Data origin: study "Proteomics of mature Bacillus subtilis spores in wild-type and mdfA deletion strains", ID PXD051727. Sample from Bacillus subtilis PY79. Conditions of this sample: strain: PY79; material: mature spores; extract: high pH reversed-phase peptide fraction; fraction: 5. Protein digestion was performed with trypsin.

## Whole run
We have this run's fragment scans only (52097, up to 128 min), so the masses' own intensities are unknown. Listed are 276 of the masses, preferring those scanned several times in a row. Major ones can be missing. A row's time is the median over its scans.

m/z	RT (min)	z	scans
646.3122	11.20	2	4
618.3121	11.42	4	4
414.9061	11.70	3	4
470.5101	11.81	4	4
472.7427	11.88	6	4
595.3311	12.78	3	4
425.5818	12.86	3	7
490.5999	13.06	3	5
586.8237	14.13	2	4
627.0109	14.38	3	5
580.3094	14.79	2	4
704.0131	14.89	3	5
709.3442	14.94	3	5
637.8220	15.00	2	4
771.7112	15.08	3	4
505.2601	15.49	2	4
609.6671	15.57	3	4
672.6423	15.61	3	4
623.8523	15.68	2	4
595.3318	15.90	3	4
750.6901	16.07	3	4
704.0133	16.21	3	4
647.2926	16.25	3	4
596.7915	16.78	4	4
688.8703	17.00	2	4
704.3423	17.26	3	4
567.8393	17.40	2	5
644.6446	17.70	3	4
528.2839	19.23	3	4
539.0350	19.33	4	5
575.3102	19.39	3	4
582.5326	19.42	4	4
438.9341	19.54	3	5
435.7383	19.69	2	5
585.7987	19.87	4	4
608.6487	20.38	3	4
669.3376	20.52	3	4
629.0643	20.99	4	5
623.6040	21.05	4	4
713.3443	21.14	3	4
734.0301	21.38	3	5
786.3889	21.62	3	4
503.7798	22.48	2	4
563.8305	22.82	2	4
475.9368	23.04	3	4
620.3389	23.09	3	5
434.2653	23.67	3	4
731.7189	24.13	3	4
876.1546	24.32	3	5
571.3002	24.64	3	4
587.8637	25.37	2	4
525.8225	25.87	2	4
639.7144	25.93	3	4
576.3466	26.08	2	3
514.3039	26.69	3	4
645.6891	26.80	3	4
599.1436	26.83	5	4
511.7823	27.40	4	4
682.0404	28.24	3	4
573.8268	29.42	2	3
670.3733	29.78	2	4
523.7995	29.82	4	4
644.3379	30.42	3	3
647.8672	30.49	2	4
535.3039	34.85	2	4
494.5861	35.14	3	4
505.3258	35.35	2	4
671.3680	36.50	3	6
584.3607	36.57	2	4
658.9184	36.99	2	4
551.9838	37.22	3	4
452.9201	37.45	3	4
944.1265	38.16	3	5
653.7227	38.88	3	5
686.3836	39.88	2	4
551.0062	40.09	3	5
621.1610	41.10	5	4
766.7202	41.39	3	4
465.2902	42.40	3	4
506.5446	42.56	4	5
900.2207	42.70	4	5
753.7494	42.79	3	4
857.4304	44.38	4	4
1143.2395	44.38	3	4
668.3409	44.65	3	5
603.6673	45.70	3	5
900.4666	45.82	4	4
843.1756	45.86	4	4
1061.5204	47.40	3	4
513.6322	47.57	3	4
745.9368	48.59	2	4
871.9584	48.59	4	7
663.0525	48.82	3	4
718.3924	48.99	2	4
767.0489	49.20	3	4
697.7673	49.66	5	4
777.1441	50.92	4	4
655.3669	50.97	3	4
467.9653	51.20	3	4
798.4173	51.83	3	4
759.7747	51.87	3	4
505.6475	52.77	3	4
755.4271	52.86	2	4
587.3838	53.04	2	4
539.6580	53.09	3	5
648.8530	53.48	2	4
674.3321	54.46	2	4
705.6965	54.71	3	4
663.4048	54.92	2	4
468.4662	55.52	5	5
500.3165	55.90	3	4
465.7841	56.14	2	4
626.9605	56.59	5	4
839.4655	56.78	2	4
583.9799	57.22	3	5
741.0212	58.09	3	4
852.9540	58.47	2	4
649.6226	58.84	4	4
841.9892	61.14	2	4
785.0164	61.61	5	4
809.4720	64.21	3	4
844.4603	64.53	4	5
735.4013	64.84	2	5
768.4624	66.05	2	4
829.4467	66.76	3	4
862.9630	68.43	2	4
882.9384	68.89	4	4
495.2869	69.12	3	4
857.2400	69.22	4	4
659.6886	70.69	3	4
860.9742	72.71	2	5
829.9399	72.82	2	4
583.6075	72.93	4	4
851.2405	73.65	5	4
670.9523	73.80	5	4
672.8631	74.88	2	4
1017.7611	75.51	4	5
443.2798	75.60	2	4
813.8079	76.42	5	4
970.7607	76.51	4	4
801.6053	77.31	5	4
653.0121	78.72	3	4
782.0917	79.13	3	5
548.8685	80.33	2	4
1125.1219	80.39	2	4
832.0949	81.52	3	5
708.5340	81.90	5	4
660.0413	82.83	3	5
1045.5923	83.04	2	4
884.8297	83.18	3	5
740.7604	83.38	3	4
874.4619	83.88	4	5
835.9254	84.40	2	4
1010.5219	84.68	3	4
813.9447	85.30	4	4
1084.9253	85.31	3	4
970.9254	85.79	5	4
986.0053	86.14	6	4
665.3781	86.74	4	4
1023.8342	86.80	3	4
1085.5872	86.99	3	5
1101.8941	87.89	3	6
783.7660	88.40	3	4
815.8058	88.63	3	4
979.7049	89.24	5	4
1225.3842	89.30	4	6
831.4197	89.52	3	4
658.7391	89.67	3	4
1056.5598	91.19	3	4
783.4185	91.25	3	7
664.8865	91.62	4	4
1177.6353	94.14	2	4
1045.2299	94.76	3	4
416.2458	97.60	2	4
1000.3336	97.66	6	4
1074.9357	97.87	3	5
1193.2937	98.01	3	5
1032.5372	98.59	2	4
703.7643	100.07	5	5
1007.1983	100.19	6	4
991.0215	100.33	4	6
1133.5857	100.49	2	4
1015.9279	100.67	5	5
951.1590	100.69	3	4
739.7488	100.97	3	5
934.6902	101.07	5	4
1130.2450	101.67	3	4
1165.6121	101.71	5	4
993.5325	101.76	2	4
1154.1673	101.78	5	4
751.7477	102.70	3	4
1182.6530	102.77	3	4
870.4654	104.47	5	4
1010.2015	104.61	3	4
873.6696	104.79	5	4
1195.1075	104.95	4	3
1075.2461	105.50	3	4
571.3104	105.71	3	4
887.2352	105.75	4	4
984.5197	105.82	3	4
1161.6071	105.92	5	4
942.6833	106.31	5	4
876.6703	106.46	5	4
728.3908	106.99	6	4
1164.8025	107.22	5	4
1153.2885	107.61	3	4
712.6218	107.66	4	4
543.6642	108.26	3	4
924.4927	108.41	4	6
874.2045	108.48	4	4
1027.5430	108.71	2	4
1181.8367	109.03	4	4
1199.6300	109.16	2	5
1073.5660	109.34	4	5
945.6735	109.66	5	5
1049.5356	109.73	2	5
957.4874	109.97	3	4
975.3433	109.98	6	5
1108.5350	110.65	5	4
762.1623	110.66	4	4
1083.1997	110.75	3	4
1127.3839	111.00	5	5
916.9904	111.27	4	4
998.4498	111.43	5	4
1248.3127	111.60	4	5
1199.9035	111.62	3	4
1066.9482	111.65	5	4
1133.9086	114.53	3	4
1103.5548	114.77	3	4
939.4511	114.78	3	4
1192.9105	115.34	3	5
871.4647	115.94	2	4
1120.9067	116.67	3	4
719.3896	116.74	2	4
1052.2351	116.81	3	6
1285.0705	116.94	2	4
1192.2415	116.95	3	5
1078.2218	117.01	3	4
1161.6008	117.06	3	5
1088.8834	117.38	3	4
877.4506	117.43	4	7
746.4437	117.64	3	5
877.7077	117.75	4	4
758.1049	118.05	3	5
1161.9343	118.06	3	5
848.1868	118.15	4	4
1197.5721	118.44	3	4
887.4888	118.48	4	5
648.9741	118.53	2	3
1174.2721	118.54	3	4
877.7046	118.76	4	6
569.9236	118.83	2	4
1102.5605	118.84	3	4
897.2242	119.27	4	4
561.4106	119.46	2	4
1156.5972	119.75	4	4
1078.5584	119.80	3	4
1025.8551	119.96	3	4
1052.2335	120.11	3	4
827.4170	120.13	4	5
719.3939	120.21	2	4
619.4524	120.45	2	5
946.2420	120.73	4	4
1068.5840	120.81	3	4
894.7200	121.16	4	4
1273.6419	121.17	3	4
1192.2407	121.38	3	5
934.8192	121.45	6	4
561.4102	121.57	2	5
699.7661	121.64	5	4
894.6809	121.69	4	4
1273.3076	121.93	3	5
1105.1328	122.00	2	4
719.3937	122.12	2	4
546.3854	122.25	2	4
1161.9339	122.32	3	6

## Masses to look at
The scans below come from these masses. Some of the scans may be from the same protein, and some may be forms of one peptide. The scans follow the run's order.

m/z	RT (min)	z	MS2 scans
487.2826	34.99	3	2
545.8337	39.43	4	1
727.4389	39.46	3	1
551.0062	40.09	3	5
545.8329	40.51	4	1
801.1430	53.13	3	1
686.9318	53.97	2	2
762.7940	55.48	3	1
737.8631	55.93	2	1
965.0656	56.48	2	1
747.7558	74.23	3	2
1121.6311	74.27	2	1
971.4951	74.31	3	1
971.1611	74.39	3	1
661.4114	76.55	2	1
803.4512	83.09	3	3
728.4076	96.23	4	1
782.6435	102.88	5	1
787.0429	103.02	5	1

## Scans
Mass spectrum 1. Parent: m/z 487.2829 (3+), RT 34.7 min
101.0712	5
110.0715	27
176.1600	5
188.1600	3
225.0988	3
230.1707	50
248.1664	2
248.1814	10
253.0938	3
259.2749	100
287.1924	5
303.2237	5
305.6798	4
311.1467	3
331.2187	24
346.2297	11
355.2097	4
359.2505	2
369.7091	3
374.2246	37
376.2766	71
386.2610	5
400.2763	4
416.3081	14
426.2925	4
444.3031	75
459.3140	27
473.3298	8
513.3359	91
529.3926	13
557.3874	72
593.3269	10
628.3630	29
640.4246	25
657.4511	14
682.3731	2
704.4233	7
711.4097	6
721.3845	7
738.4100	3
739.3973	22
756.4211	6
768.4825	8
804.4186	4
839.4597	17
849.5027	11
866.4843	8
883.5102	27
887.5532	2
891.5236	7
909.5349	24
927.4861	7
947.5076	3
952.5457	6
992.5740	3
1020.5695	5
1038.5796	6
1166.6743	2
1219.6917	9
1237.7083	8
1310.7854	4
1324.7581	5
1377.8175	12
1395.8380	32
Interpretation: [+229.1629]-TLLM[+15.9949]QDHK[+229.1629] [0.99]
Protein: Uncharacterized protein YfmG (yfmG, O34722)
Peak identities: y2 (513.3359) | b2 (444.3031) | b3 (557.3874) | y1 (376.2766) | intact tag (230.1707) | y3 (628.3630) | b6-CH4SO (883.5102) | imm(H) (110.0715) | b4-CH4SO (640.4246) | b1 (331.2187) | y4-NH3 (739.3973) | y5-CH4SO (839.4597) | a2 (416.3081) | a3 (529.3926) | b5-CH4SO (768.4825) | b4 (704.4233) | y4 (756.4211) | y6-CH4SO (952.5457) | imm(Q) (101.0712) | a1 (303.2237) | b7-CH4SO (1020.5695) | b2-H2O (426.2925) | y3-H2O++ (305.6798) | int. DH-CO (225.0988) | int. DH (253.0938) | b6 (947.5076) | y4-H2O++ (369.7091) | y4-H2O (738.4100) | y1-NH3 (359.2505)

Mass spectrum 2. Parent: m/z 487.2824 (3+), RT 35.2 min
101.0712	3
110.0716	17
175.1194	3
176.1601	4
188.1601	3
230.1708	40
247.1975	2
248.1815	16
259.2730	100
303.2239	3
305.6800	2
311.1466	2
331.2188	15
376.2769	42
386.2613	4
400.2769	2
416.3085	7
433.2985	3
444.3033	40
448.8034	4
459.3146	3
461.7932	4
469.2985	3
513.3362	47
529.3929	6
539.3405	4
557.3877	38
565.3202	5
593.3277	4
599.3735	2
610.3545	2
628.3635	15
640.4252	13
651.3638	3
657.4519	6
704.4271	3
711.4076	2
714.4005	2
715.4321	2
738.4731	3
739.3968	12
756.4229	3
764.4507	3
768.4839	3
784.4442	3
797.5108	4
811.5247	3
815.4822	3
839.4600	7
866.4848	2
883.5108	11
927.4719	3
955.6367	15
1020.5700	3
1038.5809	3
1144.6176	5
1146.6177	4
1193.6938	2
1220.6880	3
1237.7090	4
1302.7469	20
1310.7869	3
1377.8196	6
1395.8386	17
The same precursor as scan 1. The peaks in common include scan 1's b1, b2, b3, b4, y1, y2, y3 and y4.
Interpretation: [+229.1629]-TLLM[+15.9949]QDHK[+229.1629] [0.99]
Protein: Uncharacterized protein YfmG (yfmG, O34722)
Peak identities: y2 (513.3362) | y1 (376.2769) | b2 (444.3033) | intact tag (230.1708) | b3 (557.3877) | imm(H) (110.0716) | y3 (628.3635) | b1 (331.2188) | b4-CH4SO (640.4252) | y4-NH3 (739.3968) | b6-CH4SO (883.5108) | y5-CH4SO (839.4600) | a2 (416.3085) | a3 (529.3929) | y7++ (565.3202) | b5-CH4SO (768.4839) | b4 (704.4271) | a1 (303.2239) | imm(Q) (101.0712) | y4 (756.4229) | b7-CH4SO (1020.5700) | y3-H2O++ (305.6800) | y3-H2O (610.3545)

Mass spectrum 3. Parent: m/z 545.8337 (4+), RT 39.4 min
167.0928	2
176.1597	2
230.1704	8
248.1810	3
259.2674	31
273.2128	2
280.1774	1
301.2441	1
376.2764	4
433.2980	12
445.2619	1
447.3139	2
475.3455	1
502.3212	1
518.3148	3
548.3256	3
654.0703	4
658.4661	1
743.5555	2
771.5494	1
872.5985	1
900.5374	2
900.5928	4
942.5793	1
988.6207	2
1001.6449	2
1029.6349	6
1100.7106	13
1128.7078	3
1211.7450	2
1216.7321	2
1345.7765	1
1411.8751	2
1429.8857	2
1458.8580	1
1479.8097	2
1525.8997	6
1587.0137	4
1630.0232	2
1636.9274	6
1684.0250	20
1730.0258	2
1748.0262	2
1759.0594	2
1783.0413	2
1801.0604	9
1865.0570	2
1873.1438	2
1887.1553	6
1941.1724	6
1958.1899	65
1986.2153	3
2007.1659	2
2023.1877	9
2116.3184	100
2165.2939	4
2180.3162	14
Interpretation: [+229.1629]-AK[+229.1629]LEEVM[+15.9949]K[+229.1629]N[+0.9840]GK[+229.1629] [0.90]
Protein: Pyrimidine-nucleoside phosphorylase (pdp, P39142)
Peak identities: b9-CH4SO (1684.0250) | precursor (2180.3162) | a6 (1100.7106) | y2 (433.2980) | intact tag (230.1704) | b5 (1029.6349) | y1 (376.2764) | b4 (900.5928) | b6 (1128.7078) | y3 (548.3256) | a5 (1001.6449) | b9 (1748.0262) | b7-CH4SO (1211.7450) | b9-H2O (1730.0258) | a3 (743.5555) | y5-CH4SO (988.6207) | y7-CH4SO (1216.7321) | a1 (273.2128) | b2 (658.4661) | y9-CH4SO (1458.8580) | y8-CH4SO (1345.7765) | a4 (872.5985) | b3 (771.5494)

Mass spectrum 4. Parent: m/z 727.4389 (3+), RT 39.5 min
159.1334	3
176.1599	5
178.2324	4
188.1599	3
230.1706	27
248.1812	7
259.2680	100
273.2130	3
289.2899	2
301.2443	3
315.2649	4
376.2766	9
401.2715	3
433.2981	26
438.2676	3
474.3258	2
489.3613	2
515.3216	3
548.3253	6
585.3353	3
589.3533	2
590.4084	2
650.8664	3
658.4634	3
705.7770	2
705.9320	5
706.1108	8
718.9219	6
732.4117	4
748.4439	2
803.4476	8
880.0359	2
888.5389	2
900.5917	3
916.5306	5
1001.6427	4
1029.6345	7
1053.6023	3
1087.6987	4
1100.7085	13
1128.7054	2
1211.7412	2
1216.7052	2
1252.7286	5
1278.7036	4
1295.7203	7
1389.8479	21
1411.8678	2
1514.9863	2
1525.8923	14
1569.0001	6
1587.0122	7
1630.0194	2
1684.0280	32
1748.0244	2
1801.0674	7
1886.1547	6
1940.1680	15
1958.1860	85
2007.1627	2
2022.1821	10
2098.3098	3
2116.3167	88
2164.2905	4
The same neutral mass as scan 3, in a different charge state and at about the same time. Recurring here: scan 3's b2, b4, b5, b6, b9, y1, y2 and y3.
Interpretation: [+229.1629]-AK[+229.1629]LEEVM[+15.9949]K[+229.1629]N[+0.9840]GK[+229.1629] [0.80]
Protein: Pyrimidine-nucleoside phosphorylase (pdp, P39142), if the peptide is right
Peak identities: b9-CH4SO (1684.0280) | intact tag (230.1706) | y2 (433.2981) | a6 (1100.7085) | y1 (376.2766) | precursor-CH4SO+++ (706.1108) | b5 (1029.6345) | y3 (548.3253) | b8-CH4SO (1569.0001) | a5 (1001.6427) | b4 (900.5917) | b2 (658.4634) | a1 (273.2130) | b5++ (515.3216) | b7-CH4SO (1211.7412) | b6 (1128.7054) | b9 (1748.0244)

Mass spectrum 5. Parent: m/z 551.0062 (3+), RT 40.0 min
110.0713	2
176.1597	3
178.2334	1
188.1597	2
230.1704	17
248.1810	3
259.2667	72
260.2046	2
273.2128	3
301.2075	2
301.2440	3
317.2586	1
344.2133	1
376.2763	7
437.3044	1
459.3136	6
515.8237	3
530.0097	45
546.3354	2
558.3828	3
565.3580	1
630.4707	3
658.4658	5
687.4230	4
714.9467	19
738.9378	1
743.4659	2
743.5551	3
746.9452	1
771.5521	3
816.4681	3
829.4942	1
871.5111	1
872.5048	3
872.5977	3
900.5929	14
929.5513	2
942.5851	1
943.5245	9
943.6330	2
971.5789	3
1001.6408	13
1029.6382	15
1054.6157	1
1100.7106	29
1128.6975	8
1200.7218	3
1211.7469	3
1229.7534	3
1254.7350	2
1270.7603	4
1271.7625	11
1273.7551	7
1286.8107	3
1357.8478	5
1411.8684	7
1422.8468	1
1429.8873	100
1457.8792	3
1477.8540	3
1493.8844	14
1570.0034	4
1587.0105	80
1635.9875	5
Compared with scan 3, the neutral mass is about 529.31 Da lighter. Recurring here: scan 3's b2, b3, b4, b5, b6 and y1.
Interpretation: [+229.1629]-AK[+229.1629]LEEVM[+15.9949]K[+229.1629] [0.90]
Protein: Pyrimidine-nucleoside phosphorylase (pdp, P39142)
Peak identities: a6 (1100.7106) | intact tag (230.1704) | b5 (1029.6382) | b4 (900.5929) | a5 (1001.6408) | b6 (1128.6975) | y1 (376.2763) | y2-CH4SO (459.3136) | b2 (658.4658) | y4-CH4SO (687.4230) | b3 (771.5521) | y3-CH4SO (558.3828) | a3 (743.5551) | b7-CH4SO (1211.7469) | a1 (273.2128) | y5-CH4SO (816.4681) | a4 (872.5977) | a2 (630.4707) | y7-CH4SO (1286.8107) | y6-CH4SO (929.5513) | b1 (301.2075)

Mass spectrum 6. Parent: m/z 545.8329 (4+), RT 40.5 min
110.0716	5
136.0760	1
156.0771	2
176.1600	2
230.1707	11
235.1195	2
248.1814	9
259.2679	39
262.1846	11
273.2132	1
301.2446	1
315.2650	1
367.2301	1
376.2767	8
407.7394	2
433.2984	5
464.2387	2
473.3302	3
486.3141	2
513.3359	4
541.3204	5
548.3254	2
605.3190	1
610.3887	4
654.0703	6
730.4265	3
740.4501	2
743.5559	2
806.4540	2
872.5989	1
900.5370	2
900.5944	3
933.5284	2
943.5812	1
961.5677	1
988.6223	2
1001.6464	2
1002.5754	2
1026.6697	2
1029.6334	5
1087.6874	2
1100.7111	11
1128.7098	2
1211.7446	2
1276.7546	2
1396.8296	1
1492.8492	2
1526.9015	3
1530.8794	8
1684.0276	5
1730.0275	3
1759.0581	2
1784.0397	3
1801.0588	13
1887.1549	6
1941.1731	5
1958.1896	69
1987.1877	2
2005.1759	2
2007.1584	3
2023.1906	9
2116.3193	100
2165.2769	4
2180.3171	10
Interpretation: [+229.1629]-AK[+229.1629]LEEVM[+15.9949]K[+229.1629]N[+0.9840]GK[+229.1629] [0.45]
Protein: Pyrimidine-nucleoside phosphorylase (pdp, P39142), if the peptide is right
Peak identities: intact tag (230.1707) | a6 (1100.7111) | precursor (2180.3171) | y1 (376.2767) | b5 (1029.6334) | y2 (433.2984) | b9-CH4SO (1684.0276) | b4 (900.5944) | b9-H2O (1730.0275) | a5 (1001.6464) | b6 (1128.7098) | y5-CH4SO (988.6223) | y6-CH4SO (1087.6874) | y3 (548.3254) | b7-CH4SO (1211.7446) | a3 (743.5559) | a4 (872.5989) | a1 (273.2132)

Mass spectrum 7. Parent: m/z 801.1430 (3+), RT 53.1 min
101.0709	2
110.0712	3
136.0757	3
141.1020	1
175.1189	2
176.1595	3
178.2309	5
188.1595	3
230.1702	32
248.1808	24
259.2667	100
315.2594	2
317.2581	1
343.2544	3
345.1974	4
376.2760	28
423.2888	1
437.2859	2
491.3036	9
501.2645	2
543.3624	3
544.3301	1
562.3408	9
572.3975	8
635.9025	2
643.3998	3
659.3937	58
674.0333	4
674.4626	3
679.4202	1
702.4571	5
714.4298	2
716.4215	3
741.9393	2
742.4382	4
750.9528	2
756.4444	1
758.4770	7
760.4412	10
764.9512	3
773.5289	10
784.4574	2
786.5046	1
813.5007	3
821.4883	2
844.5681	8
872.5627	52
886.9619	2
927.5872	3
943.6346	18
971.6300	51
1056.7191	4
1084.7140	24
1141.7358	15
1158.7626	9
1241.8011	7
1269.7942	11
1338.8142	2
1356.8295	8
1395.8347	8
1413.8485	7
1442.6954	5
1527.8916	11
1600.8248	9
Interpretation: [+229.1629]-DK[+229.1629]VAVIGQSGNLTPADK[+229.1629] at M+1 [0.99]
Protein: Pyrimidine-nucleoside phosphorylase (pdp, P39142)
Peak identities: y4 (659.3937) | b4 (872.5627) | b5 (971.6300) | intact tag (230.1702) | y1 (376.2760) | b6 (1084.7140) | a5 (943.6346) | b7 (1141.7358) | b8 (1269.7942) | b11 (1527.8916) | y5 (760.4412) | a3 (773.5289) | y2 (491.3036) | y3 (562.3408) | b9 (1356.8295) | b10-H2O (1395.8347) | a4 (844.5681) | a8 (1241.8011) | b10 (1413.8485) | b2 (702.4571) | b1 (345.1974) | a6 (1056.7191) | a2 (674.4626) | b9-H2O (1338.8142) | imm(Q) (101.0709) | y3-H2O (544.3301)

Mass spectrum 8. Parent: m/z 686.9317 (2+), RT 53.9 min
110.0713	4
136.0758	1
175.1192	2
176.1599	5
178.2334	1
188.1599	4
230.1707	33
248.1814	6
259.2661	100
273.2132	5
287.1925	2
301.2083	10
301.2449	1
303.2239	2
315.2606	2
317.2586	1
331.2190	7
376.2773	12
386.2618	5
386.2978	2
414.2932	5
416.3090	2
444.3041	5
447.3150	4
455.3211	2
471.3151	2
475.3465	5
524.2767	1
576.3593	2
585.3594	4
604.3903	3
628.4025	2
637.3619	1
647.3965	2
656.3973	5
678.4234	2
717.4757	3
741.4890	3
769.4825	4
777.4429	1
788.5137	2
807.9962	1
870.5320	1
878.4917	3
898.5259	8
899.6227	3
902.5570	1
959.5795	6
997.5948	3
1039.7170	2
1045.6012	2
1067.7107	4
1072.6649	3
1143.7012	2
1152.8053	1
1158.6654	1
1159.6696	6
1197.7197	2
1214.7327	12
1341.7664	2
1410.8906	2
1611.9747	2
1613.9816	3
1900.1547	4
Interpretation: [+229.1629]-AIGNALEVK[+229.1629] [0.99]
Protein: Pyrimidine-nucleoside phosphorylase (pdp, P39142)
Peak identities: intact tag (230.1707) | y1 (376.2773) | b1 (301.2083) | b7 (898.5259) | y7 (959.5795) | b5 (656.3973) | y2 (475.3465) | a1 (273.2132) | b2 (414.2932) | b4 (585.3594) | b6 (769.4825) | y3 (604.3903) | y8 (1072.6649) | b8 (997.5948) | a6 (741.4890) | y4 (717.4757) | a2 (386.2978) | a5 (628.4025) | y5 (788.5137) | b3 (471.3151) | precursor-NH3++ (678.4234) | a7 (870.5320) | y6 (902.5570)

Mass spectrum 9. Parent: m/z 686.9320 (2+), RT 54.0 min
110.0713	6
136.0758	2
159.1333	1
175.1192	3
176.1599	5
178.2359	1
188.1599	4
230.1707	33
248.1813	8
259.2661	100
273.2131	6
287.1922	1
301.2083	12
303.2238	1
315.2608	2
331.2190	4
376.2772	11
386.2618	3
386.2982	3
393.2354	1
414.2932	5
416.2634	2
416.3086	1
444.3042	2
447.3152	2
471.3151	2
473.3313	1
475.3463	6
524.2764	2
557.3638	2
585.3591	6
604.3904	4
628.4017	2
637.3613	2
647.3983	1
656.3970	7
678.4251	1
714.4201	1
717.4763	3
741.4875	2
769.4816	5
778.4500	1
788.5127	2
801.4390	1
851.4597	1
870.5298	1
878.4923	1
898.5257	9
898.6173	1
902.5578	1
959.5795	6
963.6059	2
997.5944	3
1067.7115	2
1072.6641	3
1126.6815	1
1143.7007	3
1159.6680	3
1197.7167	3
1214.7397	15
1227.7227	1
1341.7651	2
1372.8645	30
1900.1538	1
Same precursor as scan 8 and at about the same time. Recurring here: that scan's y1, y2, y3, y4, y5, y6, y7 and y8.
Interpretation: [+229.1629]-AIGNALEVK[+229.1629] [0.99]
Protein: Pyrimidine-nucleoside phosphorylase (pdp, P39142)
Peak identities: intact tag (230.1707) | precursor (1372.8645) | b1 (301.2083) | y1 (376.2772) | b7 (898.5257) | b5 (656.3970) | b4 (585.3591) | y2 (475.3463) | y7 (959.5795) | a1 (273.2131) | b2 (414.2932) | b6 (769.4816) | y3 (604.3904) | y8 (1072.6641) | y4 (717.4763) | b8 (997.5944) | a2 (386.2982) | b3 (471.3151) | a5 (628.4017) | a6 (741.4875) | y5 (788.5127) | a4 (557.3638) | a7 (870.5298) | y6 (902.5578) | precursor-NH3++ (678.4251)

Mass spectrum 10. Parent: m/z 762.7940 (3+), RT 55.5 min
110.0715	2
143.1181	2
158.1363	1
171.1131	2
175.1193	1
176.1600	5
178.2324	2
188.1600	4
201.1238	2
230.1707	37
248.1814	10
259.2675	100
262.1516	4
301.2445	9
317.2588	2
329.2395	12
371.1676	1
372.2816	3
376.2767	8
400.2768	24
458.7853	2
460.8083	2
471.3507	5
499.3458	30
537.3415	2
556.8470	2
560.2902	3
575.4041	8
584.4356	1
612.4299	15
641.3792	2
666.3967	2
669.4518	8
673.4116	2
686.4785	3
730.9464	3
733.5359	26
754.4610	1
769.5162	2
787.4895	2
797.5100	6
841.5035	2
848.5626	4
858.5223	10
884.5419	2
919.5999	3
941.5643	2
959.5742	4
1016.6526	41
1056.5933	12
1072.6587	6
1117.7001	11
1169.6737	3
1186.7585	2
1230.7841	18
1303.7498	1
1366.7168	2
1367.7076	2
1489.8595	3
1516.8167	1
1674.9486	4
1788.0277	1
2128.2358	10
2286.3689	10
Interpretation: [+229.1629]-VAVIGQSGN[+0.9840]LTPADK[+229.1629]K[+229.1629] [0.99]
Protein: Pyrimidine-nucleoside phosphorylase (pdp, P39142)
Peak identities: y5 (1016.6526) | intact tag (230.1707) | b3 (499.3458) | y2 (733.5359) | b2 (400.2768) | y7 (1230.7841) | b4 (612.4299) | b1 (329.2395) | b9 (1056.5933) | y6 (1117.7001) | precursor (2286.3689) | a1 (301.2445) | y1 (376.2767) | b5 (669.4518) | b6 (797.5100) | a3 (471.3507) | y3 (848.5626) | y12 (1674.9486) | a2 (372.2816) | b10 (1169.6737) | y10 (1489.8595) | y4 (919.5999) | int. PADK[+229.1629] (641.3792) | b7 (884.5419) | b8 (941.5643) | int. AV (171.1131) | y8++ (673.4116) | a6 (769.5162) | int. AV-CO (143.1181) | y13 (1788.0277) | a4 (584.4356)

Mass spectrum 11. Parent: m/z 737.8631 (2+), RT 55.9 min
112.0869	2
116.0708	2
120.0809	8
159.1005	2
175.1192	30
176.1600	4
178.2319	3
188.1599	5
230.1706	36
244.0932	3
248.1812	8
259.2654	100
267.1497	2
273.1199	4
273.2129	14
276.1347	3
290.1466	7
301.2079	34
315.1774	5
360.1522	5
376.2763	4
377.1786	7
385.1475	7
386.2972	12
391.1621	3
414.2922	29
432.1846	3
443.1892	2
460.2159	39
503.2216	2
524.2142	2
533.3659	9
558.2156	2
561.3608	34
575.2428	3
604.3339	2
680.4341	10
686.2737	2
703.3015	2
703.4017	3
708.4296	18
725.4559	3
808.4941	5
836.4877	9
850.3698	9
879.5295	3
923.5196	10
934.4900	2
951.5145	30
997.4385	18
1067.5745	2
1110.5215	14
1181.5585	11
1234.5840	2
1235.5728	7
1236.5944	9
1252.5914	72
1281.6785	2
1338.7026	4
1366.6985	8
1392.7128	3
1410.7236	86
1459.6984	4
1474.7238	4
Interpretation: [+229.1629]-AIFFQDM[+15.9949]SDR [0.99]
Protein: Pyrimidine-nucleoside phosphorylase (pdp, P39142)
Peak identities: y4-CH4SO (460.2159) | intact tag (230.1706) | b1 (301.2079) | b3 (561.3608) | y1 (175.1192) | b6 (951.5145) | b2 (414.2922) | b4 (708.4296) | y8-CH4SO (997.4385) | a1 (273.2129) | y9-CH4SO (1110.5215) | a2 (386.2972) | a4 (680.4341) | a6 (923.5196) | a3 (533.3659) | b5 (836.4877) | y7-CH4SO (850.3698) | imm(F) (120.0809) | y2 (290.1466) | y3 (377.1786) | a5 (808.4941) | y3-NH3 (360.1522) | y2-NH3 (273.1199) | precursor (1474.7238) | y5-CH4SO (575.2428) | int. FQD (391.1621) | y6-CH4SO (703.3015) | imm(R-NH3) (112.0869) | y4 (524.2142) | b6-NH3 (934.4900)

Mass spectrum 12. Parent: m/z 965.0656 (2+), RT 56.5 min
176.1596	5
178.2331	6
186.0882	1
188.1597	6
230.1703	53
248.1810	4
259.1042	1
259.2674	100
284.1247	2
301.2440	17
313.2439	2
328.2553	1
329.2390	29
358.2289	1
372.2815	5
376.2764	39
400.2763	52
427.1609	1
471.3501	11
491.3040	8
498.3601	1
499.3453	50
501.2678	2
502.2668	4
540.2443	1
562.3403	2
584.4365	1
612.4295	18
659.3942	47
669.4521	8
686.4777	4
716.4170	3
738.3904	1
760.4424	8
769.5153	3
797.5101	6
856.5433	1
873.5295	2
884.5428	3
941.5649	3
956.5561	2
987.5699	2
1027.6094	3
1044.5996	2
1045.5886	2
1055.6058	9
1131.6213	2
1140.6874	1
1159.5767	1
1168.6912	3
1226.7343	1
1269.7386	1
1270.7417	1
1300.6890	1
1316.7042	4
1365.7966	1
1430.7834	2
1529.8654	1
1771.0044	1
Interpretation: [+229.1629]-VAVIGQSGNLTPADK[+229.1629] at M+1 [0.99]
Protein: Pyrimidine-nucleoside phosphorylase (pdp, P39142)
Peak identities: intact tag (230.1703) | b2 (400.2763) | b3 (499.3453) | y4 (659.3942) | y1 (376.2764) | b1 (329.2390) | b4 (612.4295) | a1 (301.2440) | a3 (471.3501) | b9 (1055.6058) | y5 (760.4424) | y2 (491.3040) | b5 (669.4521) | b6 (797.5101) | a2 (372.2815) | y11 (1316.7042) | a6 (769.5153) | b7 (884.5428) | b10 (1168.6912) | b8 (941.5649) | a9 (1027.6094) | y9 (1131.6213) | y6 (873.5295) | int. PAD (284.1247) | y7 (987.5699) | y8 (1044.5996) | y3 (562.3403) | int. SGN (259.1042) | a4 (584.4365) | b11 (1269.7386) | b11 isotope (1270.7417) | int. GQ (186.0882) | a7 (856.5433)

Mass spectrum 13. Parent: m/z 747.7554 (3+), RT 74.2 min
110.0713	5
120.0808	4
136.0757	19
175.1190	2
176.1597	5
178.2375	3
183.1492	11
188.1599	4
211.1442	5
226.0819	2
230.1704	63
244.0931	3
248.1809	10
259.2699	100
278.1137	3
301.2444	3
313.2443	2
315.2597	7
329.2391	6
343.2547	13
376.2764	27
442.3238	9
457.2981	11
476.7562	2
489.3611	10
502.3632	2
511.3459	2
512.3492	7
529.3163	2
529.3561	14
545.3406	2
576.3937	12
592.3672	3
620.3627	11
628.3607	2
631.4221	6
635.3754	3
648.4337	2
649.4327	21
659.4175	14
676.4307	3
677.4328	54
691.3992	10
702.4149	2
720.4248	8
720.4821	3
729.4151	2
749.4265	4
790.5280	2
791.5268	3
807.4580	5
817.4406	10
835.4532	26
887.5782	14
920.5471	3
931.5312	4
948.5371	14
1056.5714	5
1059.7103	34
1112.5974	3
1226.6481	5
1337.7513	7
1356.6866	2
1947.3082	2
Interpretation: [+229.1629]-VQYAGSLYNEPITSLK[+229.1629] [0.99]
Protein: Uncharacterized protein YfmG (yfmG, O34722)
Peak identities: intact tag (230.1704) | y1 (376.2764) | b6 (835.4532) | imm(Y) (136.0757) | b7 (948.5371) | y6 (887.5782) | y3 (576.3937) | b3 (620.3627) | b2 (457.2981) | b4 (691.3992) | y2 (489.3611) | b6-H2O (817.4406) | b1 (329.2391) | a6 (807.4580) | a7 (920.5471) | a1 (301.2444) | a3 (592.3672) | y5 (790.5280)

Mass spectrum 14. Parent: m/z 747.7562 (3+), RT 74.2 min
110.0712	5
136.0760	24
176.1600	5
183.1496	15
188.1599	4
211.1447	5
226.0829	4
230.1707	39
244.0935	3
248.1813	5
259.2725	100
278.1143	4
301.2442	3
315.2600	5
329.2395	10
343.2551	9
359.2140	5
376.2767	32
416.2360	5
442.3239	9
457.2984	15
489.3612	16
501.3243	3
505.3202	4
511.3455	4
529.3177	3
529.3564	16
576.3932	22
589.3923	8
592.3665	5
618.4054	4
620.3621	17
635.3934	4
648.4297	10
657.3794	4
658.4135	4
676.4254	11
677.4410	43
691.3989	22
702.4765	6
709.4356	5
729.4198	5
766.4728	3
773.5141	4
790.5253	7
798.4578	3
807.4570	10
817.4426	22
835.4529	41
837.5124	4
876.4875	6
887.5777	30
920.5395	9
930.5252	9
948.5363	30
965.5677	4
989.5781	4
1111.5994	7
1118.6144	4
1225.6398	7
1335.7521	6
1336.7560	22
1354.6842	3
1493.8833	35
The same precursor as scan 13 and at about the same time. Shared peaks include scan 13's b4, b6, b7, y1, y2, y3, y5 and y6.
Interpretation: [+229.1629]-VQYAGSLYNEPITSLK[+229.1629] [0.99]
Protein: Uncharacterized protein YfmG (yfmG, O34722)
Peak identities: y4 (677.4410) | b6 (835.4529) | intact tag (230.1707) | y1 (376.2767) | y6 (887.5777) | b7 (948.5363) | imm(Y) (136.0760) | b4 (691.3989) | b6-H2O (817.4426) | y3 (576.3932) | b3 (620.3621) | y2 (489.3612) | b2 (457.2984) | int. PI-CO (183.1496) | b1 (329.2395) | a6 (807.4570) | b7-H2O (930.5252) | a7 (920.5395) | b8 (1111.5994) | b9 (1225.6398) | y5 (790.5253) | int. PI (211.1447) | a3 (592.3665) | int. NE-H2O (226.0829) | int. YN (278.1143) | a1 (301.2442) | b10 (1354.6842) | int. NE (244.0935)

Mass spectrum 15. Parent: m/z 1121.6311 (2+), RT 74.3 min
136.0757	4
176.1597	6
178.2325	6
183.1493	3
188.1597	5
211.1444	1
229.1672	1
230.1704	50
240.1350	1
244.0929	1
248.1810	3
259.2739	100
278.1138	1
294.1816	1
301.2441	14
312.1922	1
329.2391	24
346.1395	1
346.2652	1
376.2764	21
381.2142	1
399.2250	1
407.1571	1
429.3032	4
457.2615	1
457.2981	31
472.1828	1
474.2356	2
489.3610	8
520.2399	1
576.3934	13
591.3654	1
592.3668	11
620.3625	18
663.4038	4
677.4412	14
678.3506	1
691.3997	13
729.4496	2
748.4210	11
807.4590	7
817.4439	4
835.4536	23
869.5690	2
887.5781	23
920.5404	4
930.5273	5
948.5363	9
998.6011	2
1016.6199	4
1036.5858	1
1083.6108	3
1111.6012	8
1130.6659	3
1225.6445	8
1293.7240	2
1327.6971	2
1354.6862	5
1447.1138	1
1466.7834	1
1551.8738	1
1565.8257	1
Interpretation: [+229.1629]-VQYAGSLYNEPITSLK[+229.1629] at M+1 [0.99]
Protein: Uncharacterized protein YfmG (yfmG, O34722)
Peak identities: intact tag (230.1704) | b2 (457.2981) | b1 (329.2391) | y6 (887.5781) | b6 (835.4536) | y1 (376.2764) | b3 (620.3625) | y4 (677.4412) | a1 (301.2441) | b4 (691.3997) | y3 (576.3934) | a3 (592.3668) | b5 (748.4210) | b7 (948.5363) | b8 (1111.6012) | b9 (1225.6445) | y2 (489.3610) | a6 (807.4590) | b10 (1354.6862) | b7-H2O (930.5273) | a7 (920.5404) | b6-H2O (817.4439) | imm(Y) (136.0757) | a2 (429.3032) | y7 (1016.6199) | a4 (663.4038) | y8 (1130.6659) | a8 (1083.6108) | int. PI-CO (183.1493) | y9 (1293.7240) | y6-H2O (869.5690) | int. PIT-H2O (294.1816) | int. YN (278.1138) | int. PIT (312.1922) | int. NE (244.0929) | int. PITS (399.2250) | int. LYNE (520.2399) | int. PI (211.1444) | int. YNE (407.1571)

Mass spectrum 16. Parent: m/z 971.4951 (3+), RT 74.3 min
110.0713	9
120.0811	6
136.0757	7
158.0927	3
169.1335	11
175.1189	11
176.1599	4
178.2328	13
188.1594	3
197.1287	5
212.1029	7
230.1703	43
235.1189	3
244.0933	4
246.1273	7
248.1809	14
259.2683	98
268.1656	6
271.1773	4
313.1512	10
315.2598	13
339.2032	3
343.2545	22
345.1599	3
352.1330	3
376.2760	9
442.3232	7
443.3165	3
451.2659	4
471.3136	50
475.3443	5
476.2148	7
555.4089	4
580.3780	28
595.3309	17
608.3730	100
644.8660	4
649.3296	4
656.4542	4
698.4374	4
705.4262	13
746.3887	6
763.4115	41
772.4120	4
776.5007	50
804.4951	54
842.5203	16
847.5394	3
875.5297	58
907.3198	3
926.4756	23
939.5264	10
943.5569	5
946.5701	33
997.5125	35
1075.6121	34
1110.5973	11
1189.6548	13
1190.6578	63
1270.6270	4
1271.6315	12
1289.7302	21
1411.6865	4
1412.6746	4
Interpretation: [+229.1629]-IQHPVAAENVFGM[+15.9949]C[+57.0215]IAYPNTYIR at M+3 [0.99]
Protein: Uncharacterized protein YfmG (yfmG, O34722)
Peak identities: b3 (608.3730) | b9 isotope (1190.6578) | b6 (875.5297) | b5 (804.4951) | a5 (776.5007) | b2 (471.3136) | intact tag (230.1703) | y6 (763.4115) | y8 (997.5125) | b8 (1075.6121) | b7 (946.5701) | a3 (580.3780) | y7 (926.4756) | b1 (343.2545) | b9++ (595.3309) | b9 (1189.6548) | b4 (705.4262) | a1 (315.2598) | y10 isotope (1271.6315) | y1 (175.1189) | int. PV-CO (169.1335) | y9 (1110.5973) | int. PNT (313.1512) | imm(H) (110.0713) | int. YPNT (476.2148) | imm(Y) (136.0757) | int. PN (212.1029) | int. PVA (268.1656) | imm(F) (120.0811) | y6-NH3 (746.3887) | int. PV (197.1287) | int. EN (244.0933) | y3 (451.2659) | y10 (1270.6270) | y2-NH3 (271.1773) | b10++ (644.8660) | y5-NH3 (649.3296) | int. PVAA (339.2032) | int. C[+57.0215]IA (345.1599) | y1-NH3 (158.0927) | int. HP (235.1189) | a2 (443.3165) | int. FGM[+15.9949] (352.1330) | a6 (847.5394)

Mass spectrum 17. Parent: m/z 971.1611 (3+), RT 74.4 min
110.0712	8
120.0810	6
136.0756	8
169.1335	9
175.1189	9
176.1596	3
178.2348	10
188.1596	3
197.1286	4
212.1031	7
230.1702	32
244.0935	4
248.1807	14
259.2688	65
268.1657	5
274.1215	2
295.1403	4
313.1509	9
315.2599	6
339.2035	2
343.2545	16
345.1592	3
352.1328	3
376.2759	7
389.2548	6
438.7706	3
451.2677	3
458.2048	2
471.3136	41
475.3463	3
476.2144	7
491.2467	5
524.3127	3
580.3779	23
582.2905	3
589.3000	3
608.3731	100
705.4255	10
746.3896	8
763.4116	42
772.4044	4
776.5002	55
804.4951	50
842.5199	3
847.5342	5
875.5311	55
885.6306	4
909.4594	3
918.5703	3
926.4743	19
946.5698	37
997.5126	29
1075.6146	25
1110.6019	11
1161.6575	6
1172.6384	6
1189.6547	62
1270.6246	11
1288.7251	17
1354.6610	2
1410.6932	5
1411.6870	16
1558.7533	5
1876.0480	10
Interpretation: [+229.1629]-IQHPVAAENVFGM[+15.9949]C[+57.0215]IAYPNTYIR at M+2 [0.99]
Protein: Uncharacterized protein YfmG (yfmG, O34722)
Peak identities: b3 (608.3731) | b9 (1189.6547) | b6 (875.5311) | a5 (776.5002) | b5 (804.4951) | y6 (763.4116) | b2 (471.3136) | b7 (946.5698) | intact tag (230.1702) | y8 (997.5126) | b8 (1075.6146) | a3 (580.3779) | y7 (926.4743) | b10 (1288.7251) | y12-CH4SO isotope (1411.6870) | b1 (343.2545) | y10 (1270.6246) | y9 (1110.6019) | b4 (705.4255) | y1 (175.1189) | int. PV-CO (169.1335) | int. PNT (313.1509) | imm(H) (110.0712) | imm(Y) (136.0756) | y6-NH3 (746.3896) | int. PN (212.1031) | int. YPNT (476.2144) | a1 (315.2599) | a9 (1161.6575) | imm(F) (120.0810) | b9-NH3 (1172.6384) | int. PVA (268.1657) | y12-CH4SO (1410.6932) | a6 (847.5342) | int. PNT-H2O (295.1403) | int. PV (197.1286) | int. EN (244.0935) | y3 (451.2677) | int. FGM[+15.9949] (352.1328) | int. C[+57.0215]IA (345.1592) | int. PVAAEN (582.2905) | int. PNTYI (589.3000) | a7 (918.5703) | int. PVAA (339.2035) | int. C[+57.0215]I (274.1215)

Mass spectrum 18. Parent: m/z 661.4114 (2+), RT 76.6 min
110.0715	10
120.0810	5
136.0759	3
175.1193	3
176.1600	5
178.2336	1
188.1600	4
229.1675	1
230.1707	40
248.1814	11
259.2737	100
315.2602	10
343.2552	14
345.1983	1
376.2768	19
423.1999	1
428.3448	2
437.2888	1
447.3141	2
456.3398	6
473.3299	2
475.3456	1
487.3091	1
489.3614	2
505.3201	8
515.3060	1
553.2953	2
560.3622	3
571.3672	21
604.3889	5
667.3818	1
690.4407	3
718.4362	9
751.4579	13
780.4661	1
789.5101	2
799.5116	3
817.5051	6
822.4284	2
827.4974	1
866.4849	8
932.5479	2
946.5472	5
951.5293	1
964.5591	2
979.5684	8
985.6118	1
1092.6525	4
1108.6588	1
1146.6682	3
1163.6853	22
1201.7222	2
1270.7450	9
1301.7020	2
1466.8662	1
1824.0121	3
Interpretation: [+229.1629]-LIDFVEK[+229.1629] [0.99]
Protein: Uncharacterized protein YfmG (yfmG, O34722)
Peak identities: intact tag (230.1707) | b3 (571.3672) | y1 (376.2768) | b1 (343.2552) | y4 (751.4579) | a1 (315.2602) | b4 (718.4362) | y6 (979.5684) | y5 (866.4849) | y2 (505.3201) | b5 (817.5051) | b2 (456.3398) | imm(F) (120.0810) | y3 (604.3889) | b6 (946.5472) | a4 (690.4407) | a5 (789.5101) | a2 (428.3448) | y2-H2O (487.3091)

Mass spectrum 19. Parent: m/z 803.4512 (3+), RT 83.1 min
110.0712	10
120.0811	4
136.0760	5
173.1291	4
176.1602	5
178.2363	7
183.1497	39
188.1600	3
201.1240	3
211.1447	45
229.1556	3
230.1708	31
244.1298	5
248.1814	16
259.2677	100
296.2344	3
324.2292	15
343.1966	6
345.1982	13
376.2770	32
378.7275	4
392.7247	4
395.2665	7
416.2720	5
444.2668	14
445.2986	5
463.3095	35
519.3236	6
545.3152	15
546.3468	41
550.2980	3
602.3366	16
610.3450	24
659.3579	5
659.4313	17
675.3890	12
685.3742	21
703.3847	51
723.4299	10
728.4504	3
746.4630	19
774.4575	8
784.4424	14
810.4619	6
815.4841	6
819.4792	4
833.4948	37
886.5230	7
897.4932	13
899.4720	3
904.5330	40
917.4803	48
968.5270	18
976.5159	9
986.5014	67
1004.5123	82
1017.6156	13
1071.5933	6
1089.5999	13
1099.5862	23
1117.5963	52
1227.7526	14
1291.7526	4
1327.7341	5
Interpretation: [+229.1629]-DVTGTVN[+0.9840]SIPLIASSIM[+15.9949]SK[+229.1629] [0.99]
Protein: Pyrimidine-nucleoside phosphorylase (pdp, P39142)
Peak identities: b8 (1004.5123) | b8-H2O (986.5014) | b9 (1117.5963) | b5 (703.3847) | b7 (917.4803) | int. IP (211.1447) | y3-CH4SO (546.3468) | y7-CH4SO (904.5330) | int. IP-CO (183.1497) | y6-CH4SO (833.4948) | y2 (463.3095) | y1 (376.2770) | intact tag (230.1708) | y3 (610.3450) | b9-H2O (1099.5862) | b5-H2O (685.3742) | y5-CH4SO (746.4630) | y7 (968.5270) | y4-CH4SO (659.4313) | b4 (602.3366) | b3 (545.3152) | int. IPL (324.2292) | b6-H2O (784.4424) | b2 (444.2668) | y10-CH4SO (1227.7526) | y6 (897.4932) | a9 (1089.5999) | b1 (345.1982) | y8-CH4SO (1017.6156) | a5 (675.3890) | y4 (723.4299) | a8 (976.5159) | int. PLIA (395.2665) | y5 (810.4619) | a2 (416.2720) | y2-H2O (445.2986) | b11 (1327.7341) | y10 (1291.7526) | int. VT-CO (173.1291) | b7-H2O (899.4720) | int. VT (201.1240)

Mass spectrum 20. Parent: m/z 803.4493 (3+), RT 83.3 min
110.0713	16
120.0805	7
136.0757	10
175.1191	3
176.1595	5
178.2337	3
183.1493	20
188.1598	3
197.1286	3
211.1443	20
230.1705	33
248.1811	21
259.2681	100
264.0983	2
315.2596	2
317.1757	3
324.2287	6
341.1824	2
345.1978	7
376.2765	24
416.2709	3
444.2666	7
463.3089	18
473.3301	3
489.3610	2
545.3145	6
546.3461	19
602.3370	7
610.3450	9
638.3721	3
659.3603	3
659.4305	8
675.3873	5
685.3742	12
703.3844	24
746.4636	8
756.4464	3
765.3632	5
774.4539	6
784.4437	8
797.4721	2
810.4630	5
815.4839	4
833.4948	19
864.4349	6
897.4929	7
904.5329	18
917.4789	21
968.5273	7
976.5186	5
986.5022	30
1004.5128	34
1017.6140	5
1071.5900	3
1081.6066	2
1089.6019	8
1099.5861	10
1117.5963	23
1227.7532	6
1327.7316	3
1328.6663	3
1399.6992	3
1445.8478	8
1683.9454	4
Same precursor as scan 19 and at about the same time. Recurring here: scan 19's b9, b11, y1, y2, y3, y5, y6 and y7.
Interpretation: [+229.1629]-DVTGTVN[+0.9840]SIPLIASSIM[+15.9949]SK[+229.1629] [0.99]
Protein: Pyrimidine-nucleoside phosphorylase (pdp, P39142)
Peak identities: b8 (1004.5128) | intact tag (230.1705) | b8-H2O (986.5022) | b5 (703.3844) | y1 (376.2765) | b9 (1117.5963) | b7 (917.4789) | y3-CH4SO (546.3461) | y6-CH4SO (833.4948) | y7-CH4SO (904.5329) | y2 (463.3089) | b5-H2O (685.3742) | b9-H2O (1099.5861) | y3 (610.3450) | b6-H2O (784.4437) | y4-CH4SO (659.4305) | y5-CH4SO (746.4636) | a9 (1089.6019) | y6 (897.4929) | b1 (345.1978) | b2 (444.2666) | y7 (968.5273) | b4 (602.3370) | y10-CH4SO (1227.7532) | b3 (545.3145) | int. IPL (324.2287) | y8-CH4SO (1017.6140) | a5 (675.3873) | a8 (976.5186) | y5 (810.4630) | b11 (1327.7316) | a2 (416.2709) | y8 (1081.6066)

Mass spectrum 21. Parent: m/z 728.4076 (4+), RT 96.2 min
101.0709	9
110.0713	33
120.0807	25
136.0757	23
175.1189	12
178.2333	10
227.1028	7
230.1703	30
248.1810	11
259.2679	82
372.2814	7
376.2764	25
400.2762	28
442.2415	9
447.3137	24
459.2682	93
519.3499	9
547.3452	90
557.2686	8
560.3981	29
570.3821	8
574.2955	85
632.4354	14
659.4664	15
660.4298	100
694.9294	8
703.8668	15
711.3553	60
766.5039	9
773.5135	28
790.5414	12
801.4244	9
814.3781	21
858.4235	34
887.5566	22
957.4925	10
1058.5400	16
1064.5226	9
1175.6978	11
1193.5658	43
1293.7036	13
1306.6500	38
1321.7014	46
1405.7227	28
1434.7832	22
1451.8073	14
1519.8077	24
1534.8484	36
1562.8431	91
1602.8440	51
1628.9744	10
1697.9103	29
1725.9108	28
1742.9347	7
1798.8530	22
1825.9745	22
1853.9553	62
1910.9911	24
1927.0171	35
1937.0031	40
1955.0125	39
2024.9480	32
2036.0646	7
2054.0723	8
Interpretation: [+229.1629]-GEGPEDLHELVLTLGSQM[+15.9949]VVLAK[+229.1629] at M+1 [0.90]
Protein: Pyrimidine-nucleoside phosphorylase (pdp, P39142)
Peak identities: b9 (1193.5658) | b10 (1306.6500) | imm(H) (110.0713) | intact tag (230.1703) | y3 (560.3981) | b11 (1405.7227) | y1 (376.2764) | y2 (447.3137) | b6 (814.3781) | y4 (659.4664) | b8 (1064.5226) | b13-H2O++ (801.4244) | imm(Q) (101.0709)

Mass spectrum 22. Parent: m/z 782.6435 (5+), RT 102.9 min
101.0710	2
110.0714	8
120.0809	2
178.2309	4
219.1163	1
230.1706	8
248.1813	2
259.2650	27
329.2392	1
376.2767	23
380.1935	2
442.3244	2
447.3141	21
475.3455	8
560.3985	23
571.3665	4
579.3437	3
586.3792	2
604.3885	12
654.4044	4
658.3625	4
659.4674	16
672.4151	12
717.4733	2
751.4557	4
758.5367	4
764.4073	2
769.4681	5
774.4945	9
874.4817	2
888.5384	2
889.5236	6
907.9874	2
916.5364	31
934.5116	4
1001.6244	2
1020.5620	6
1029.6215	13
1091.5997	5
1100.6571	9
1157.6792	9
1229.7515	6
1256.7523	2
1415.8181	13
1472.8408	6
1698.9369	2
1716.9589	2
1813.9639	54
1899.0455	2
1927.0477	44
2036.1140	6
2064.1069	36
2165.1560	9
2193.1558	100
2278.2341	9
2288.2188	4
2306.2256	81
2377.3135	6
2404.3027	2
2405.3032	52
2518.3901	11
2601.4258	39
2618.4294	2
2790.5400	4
Interpretation: [+229.1629]-EAIDTLK[+229.1629]GEGPEDLHELVLTLGSQM[+15.9949]VVLAK[+229.1629] [0.99]
Protein: Pyrimidine-nucleoside phosphorylase (pdp, P39142)
Peak identities: b16 (2193.1558) | b17 (2306.2256) | b13 (1813.9639) | b18 (2405.3032) | b14 (1927.0477) | b20-H2O (2601.4258) | b15 (2064.1069) | y3 (560.3985) | y1 (376.2767) | y2 (447.3141) | y4 (659.4674) | b9 (1415.8181) | b19 (2518.3901) | a17 (2278.2341) | a16 (2165.1560) | intact tag (230.1706) | imm(H) (110.0714) | a15 (2036.1140) | a18 (2377.3135) | b7 (1229.7515) | b10 (1472.8408) | b4 (658.3625) | y5 (758.5367) | b17-H2O (2288.2188) | b12 (1698.9369) | int. LHE (380.1935) | y6-NH3 (888.5384) | imm(Q) (101.0710) | a14 (1899.0455)
Likely also present: [+229.1629]-VIETPFIAGVAMDGIEVK[+229.1629] [z=3] - b2 (442.3244) | y2 (475.3455) | b3 (571.3665) | y3 (604.3885) | b4 (672.4151) | y4 (717.4733) | b5 (769.4681) | y5 (774.4945) | y6 (889.5236) | b6 (916.5364) | y7 (1020.5620) | b7 (1029.6215) | y8 (1091.5997) | b8 (1100.6571) | b9 (1157.6792) | b10 (1256.7523)

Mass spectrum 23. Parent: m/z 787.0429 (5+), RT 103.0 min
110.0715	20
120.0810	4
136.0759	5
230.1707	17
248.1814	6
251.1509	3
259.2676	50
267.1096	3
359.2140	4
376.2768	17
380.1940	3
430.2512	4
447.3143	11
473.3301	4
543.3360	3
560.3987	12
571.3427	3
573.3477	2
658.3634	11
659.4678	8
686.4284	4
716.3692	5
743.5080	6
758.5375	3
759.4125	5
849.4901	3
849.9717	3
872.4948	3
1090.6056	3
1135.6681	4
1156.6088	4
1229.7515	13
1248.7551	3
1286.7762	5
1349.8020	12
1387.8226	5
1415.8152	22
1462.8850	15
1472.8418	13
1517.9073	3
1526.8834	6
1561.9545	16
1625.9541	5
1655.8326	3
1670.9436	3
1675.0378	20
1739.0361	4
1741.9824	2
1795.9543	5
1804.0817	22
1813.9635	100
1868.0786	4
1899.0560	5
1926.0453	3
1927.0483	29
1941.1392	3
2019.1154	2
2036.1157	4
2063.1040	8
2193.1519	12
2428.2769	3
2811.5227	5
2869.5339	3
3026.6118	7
Interpretation: no reliable match

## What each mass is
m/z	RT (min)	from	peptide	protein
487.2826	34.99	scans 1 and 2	[+229.1629]-TLLM[+15.9949]QDHK[+229.1629]	yfmG
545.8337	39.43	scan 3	[+229.1629]-AK[+229.1629]LEEVM[+15.9949]K[+229.1629]N[+0.9840]GK[+229.1629]	pdp
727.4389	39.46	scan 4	[+229.1629]-AK[+229.1629]LEEVM[+15.9949]K[+229.1629]N[+0.9840]GK[+229.1629] (uncertain)	pdp, if the peptide is right
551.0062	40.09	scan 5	[+229.1629]-AK[+229.1629]LEEVM[+15.9949]K[+229.1629]	pdp
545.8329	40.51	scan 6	[+229.1629]-AK[+229.1629]LEEVM[+15.9949]K[+229.1629]N[+0.9840]GK[+229.1629] (only a guess)	pdp, if the peptide is right
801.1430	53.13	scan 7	[+229.1629]-DK[+229.1629]VAVIGQSGNLTPADK[+229.1629] at M+1	pdp
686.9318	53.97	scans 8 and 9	[+229.1629]-AIGNALEVK[+229.1629]	pdp
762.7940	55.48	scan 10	[+229.1629]-VAVIGQSGN[+0.9840]LTPADK[+229.1629]K[+229.1629]	pdp
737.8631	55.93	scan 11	[+229.1629]-AIFFQDM[+15.9949]SDR	pdp
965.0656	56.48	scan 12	[+229.1629]-VAVIGQSGNLTPADK[+229.1629] at M+1	pdp
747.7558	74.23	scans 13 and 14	[+229.1629]-VQYAGSLYNEPITSLK[+229.1629]	yfmG
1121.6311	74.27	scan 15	[+229.1629]-VQYAGSLYNEPITSLK[+229.1629] at M+1	yfmG
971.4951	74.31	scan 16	[+229.1629]-IQHPVAAENVFGM[+15.9949]C[+57.0215]IAYPNTYIR at M+3	yfmG
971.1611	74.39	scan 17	[+229.1629]-IQHPVAAENVFGM[+15.9949]C[+57.0215]IAYPNTYIR at M+2	yfmG
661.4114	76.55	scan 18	[+229.1629]-LIDFVEK[+229.1629]	yfmG
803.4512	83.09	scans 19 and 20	[+229.1629]-DVTGTVN[+0.9840]SIPLIASSIM[+15.9949]SK[+229.1629]	pdp
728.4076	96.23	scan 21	[+229.1629]-GEGPEDLHELVLTLGSQM[+15.9949]VVLAK[+229.1629] at M+1	pdp
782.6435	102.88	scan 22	[+229.1629]-EAIDTLK[+229.1629]GEGPEDLHELVLTLGSQM[+15.9949]VVLAK[+229.1629]	pdp
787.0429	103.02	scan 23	not assigned	-

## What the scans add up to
- Scans 1, 2, 13, 14, 15, 16, 17 and 18: 4 peptides of Uncharacterized protein YfmG (yfmG, O34722). These scans cover residues 2-9, 52-74, 77-83 and 344-359 of its 487 residues.
- Scans 3, 5, 7, 8, 9, 10, 11, 12, 19, 20, 21 and 22: 10 peptides of Pyrimidine-nucleoside phosphorylase (pdp, P39142). These scans cover residues 44-53, 146-163, 169-187, 246-284 and 294-304 of its 433 residues. Scans 4 and 6 may belong here too.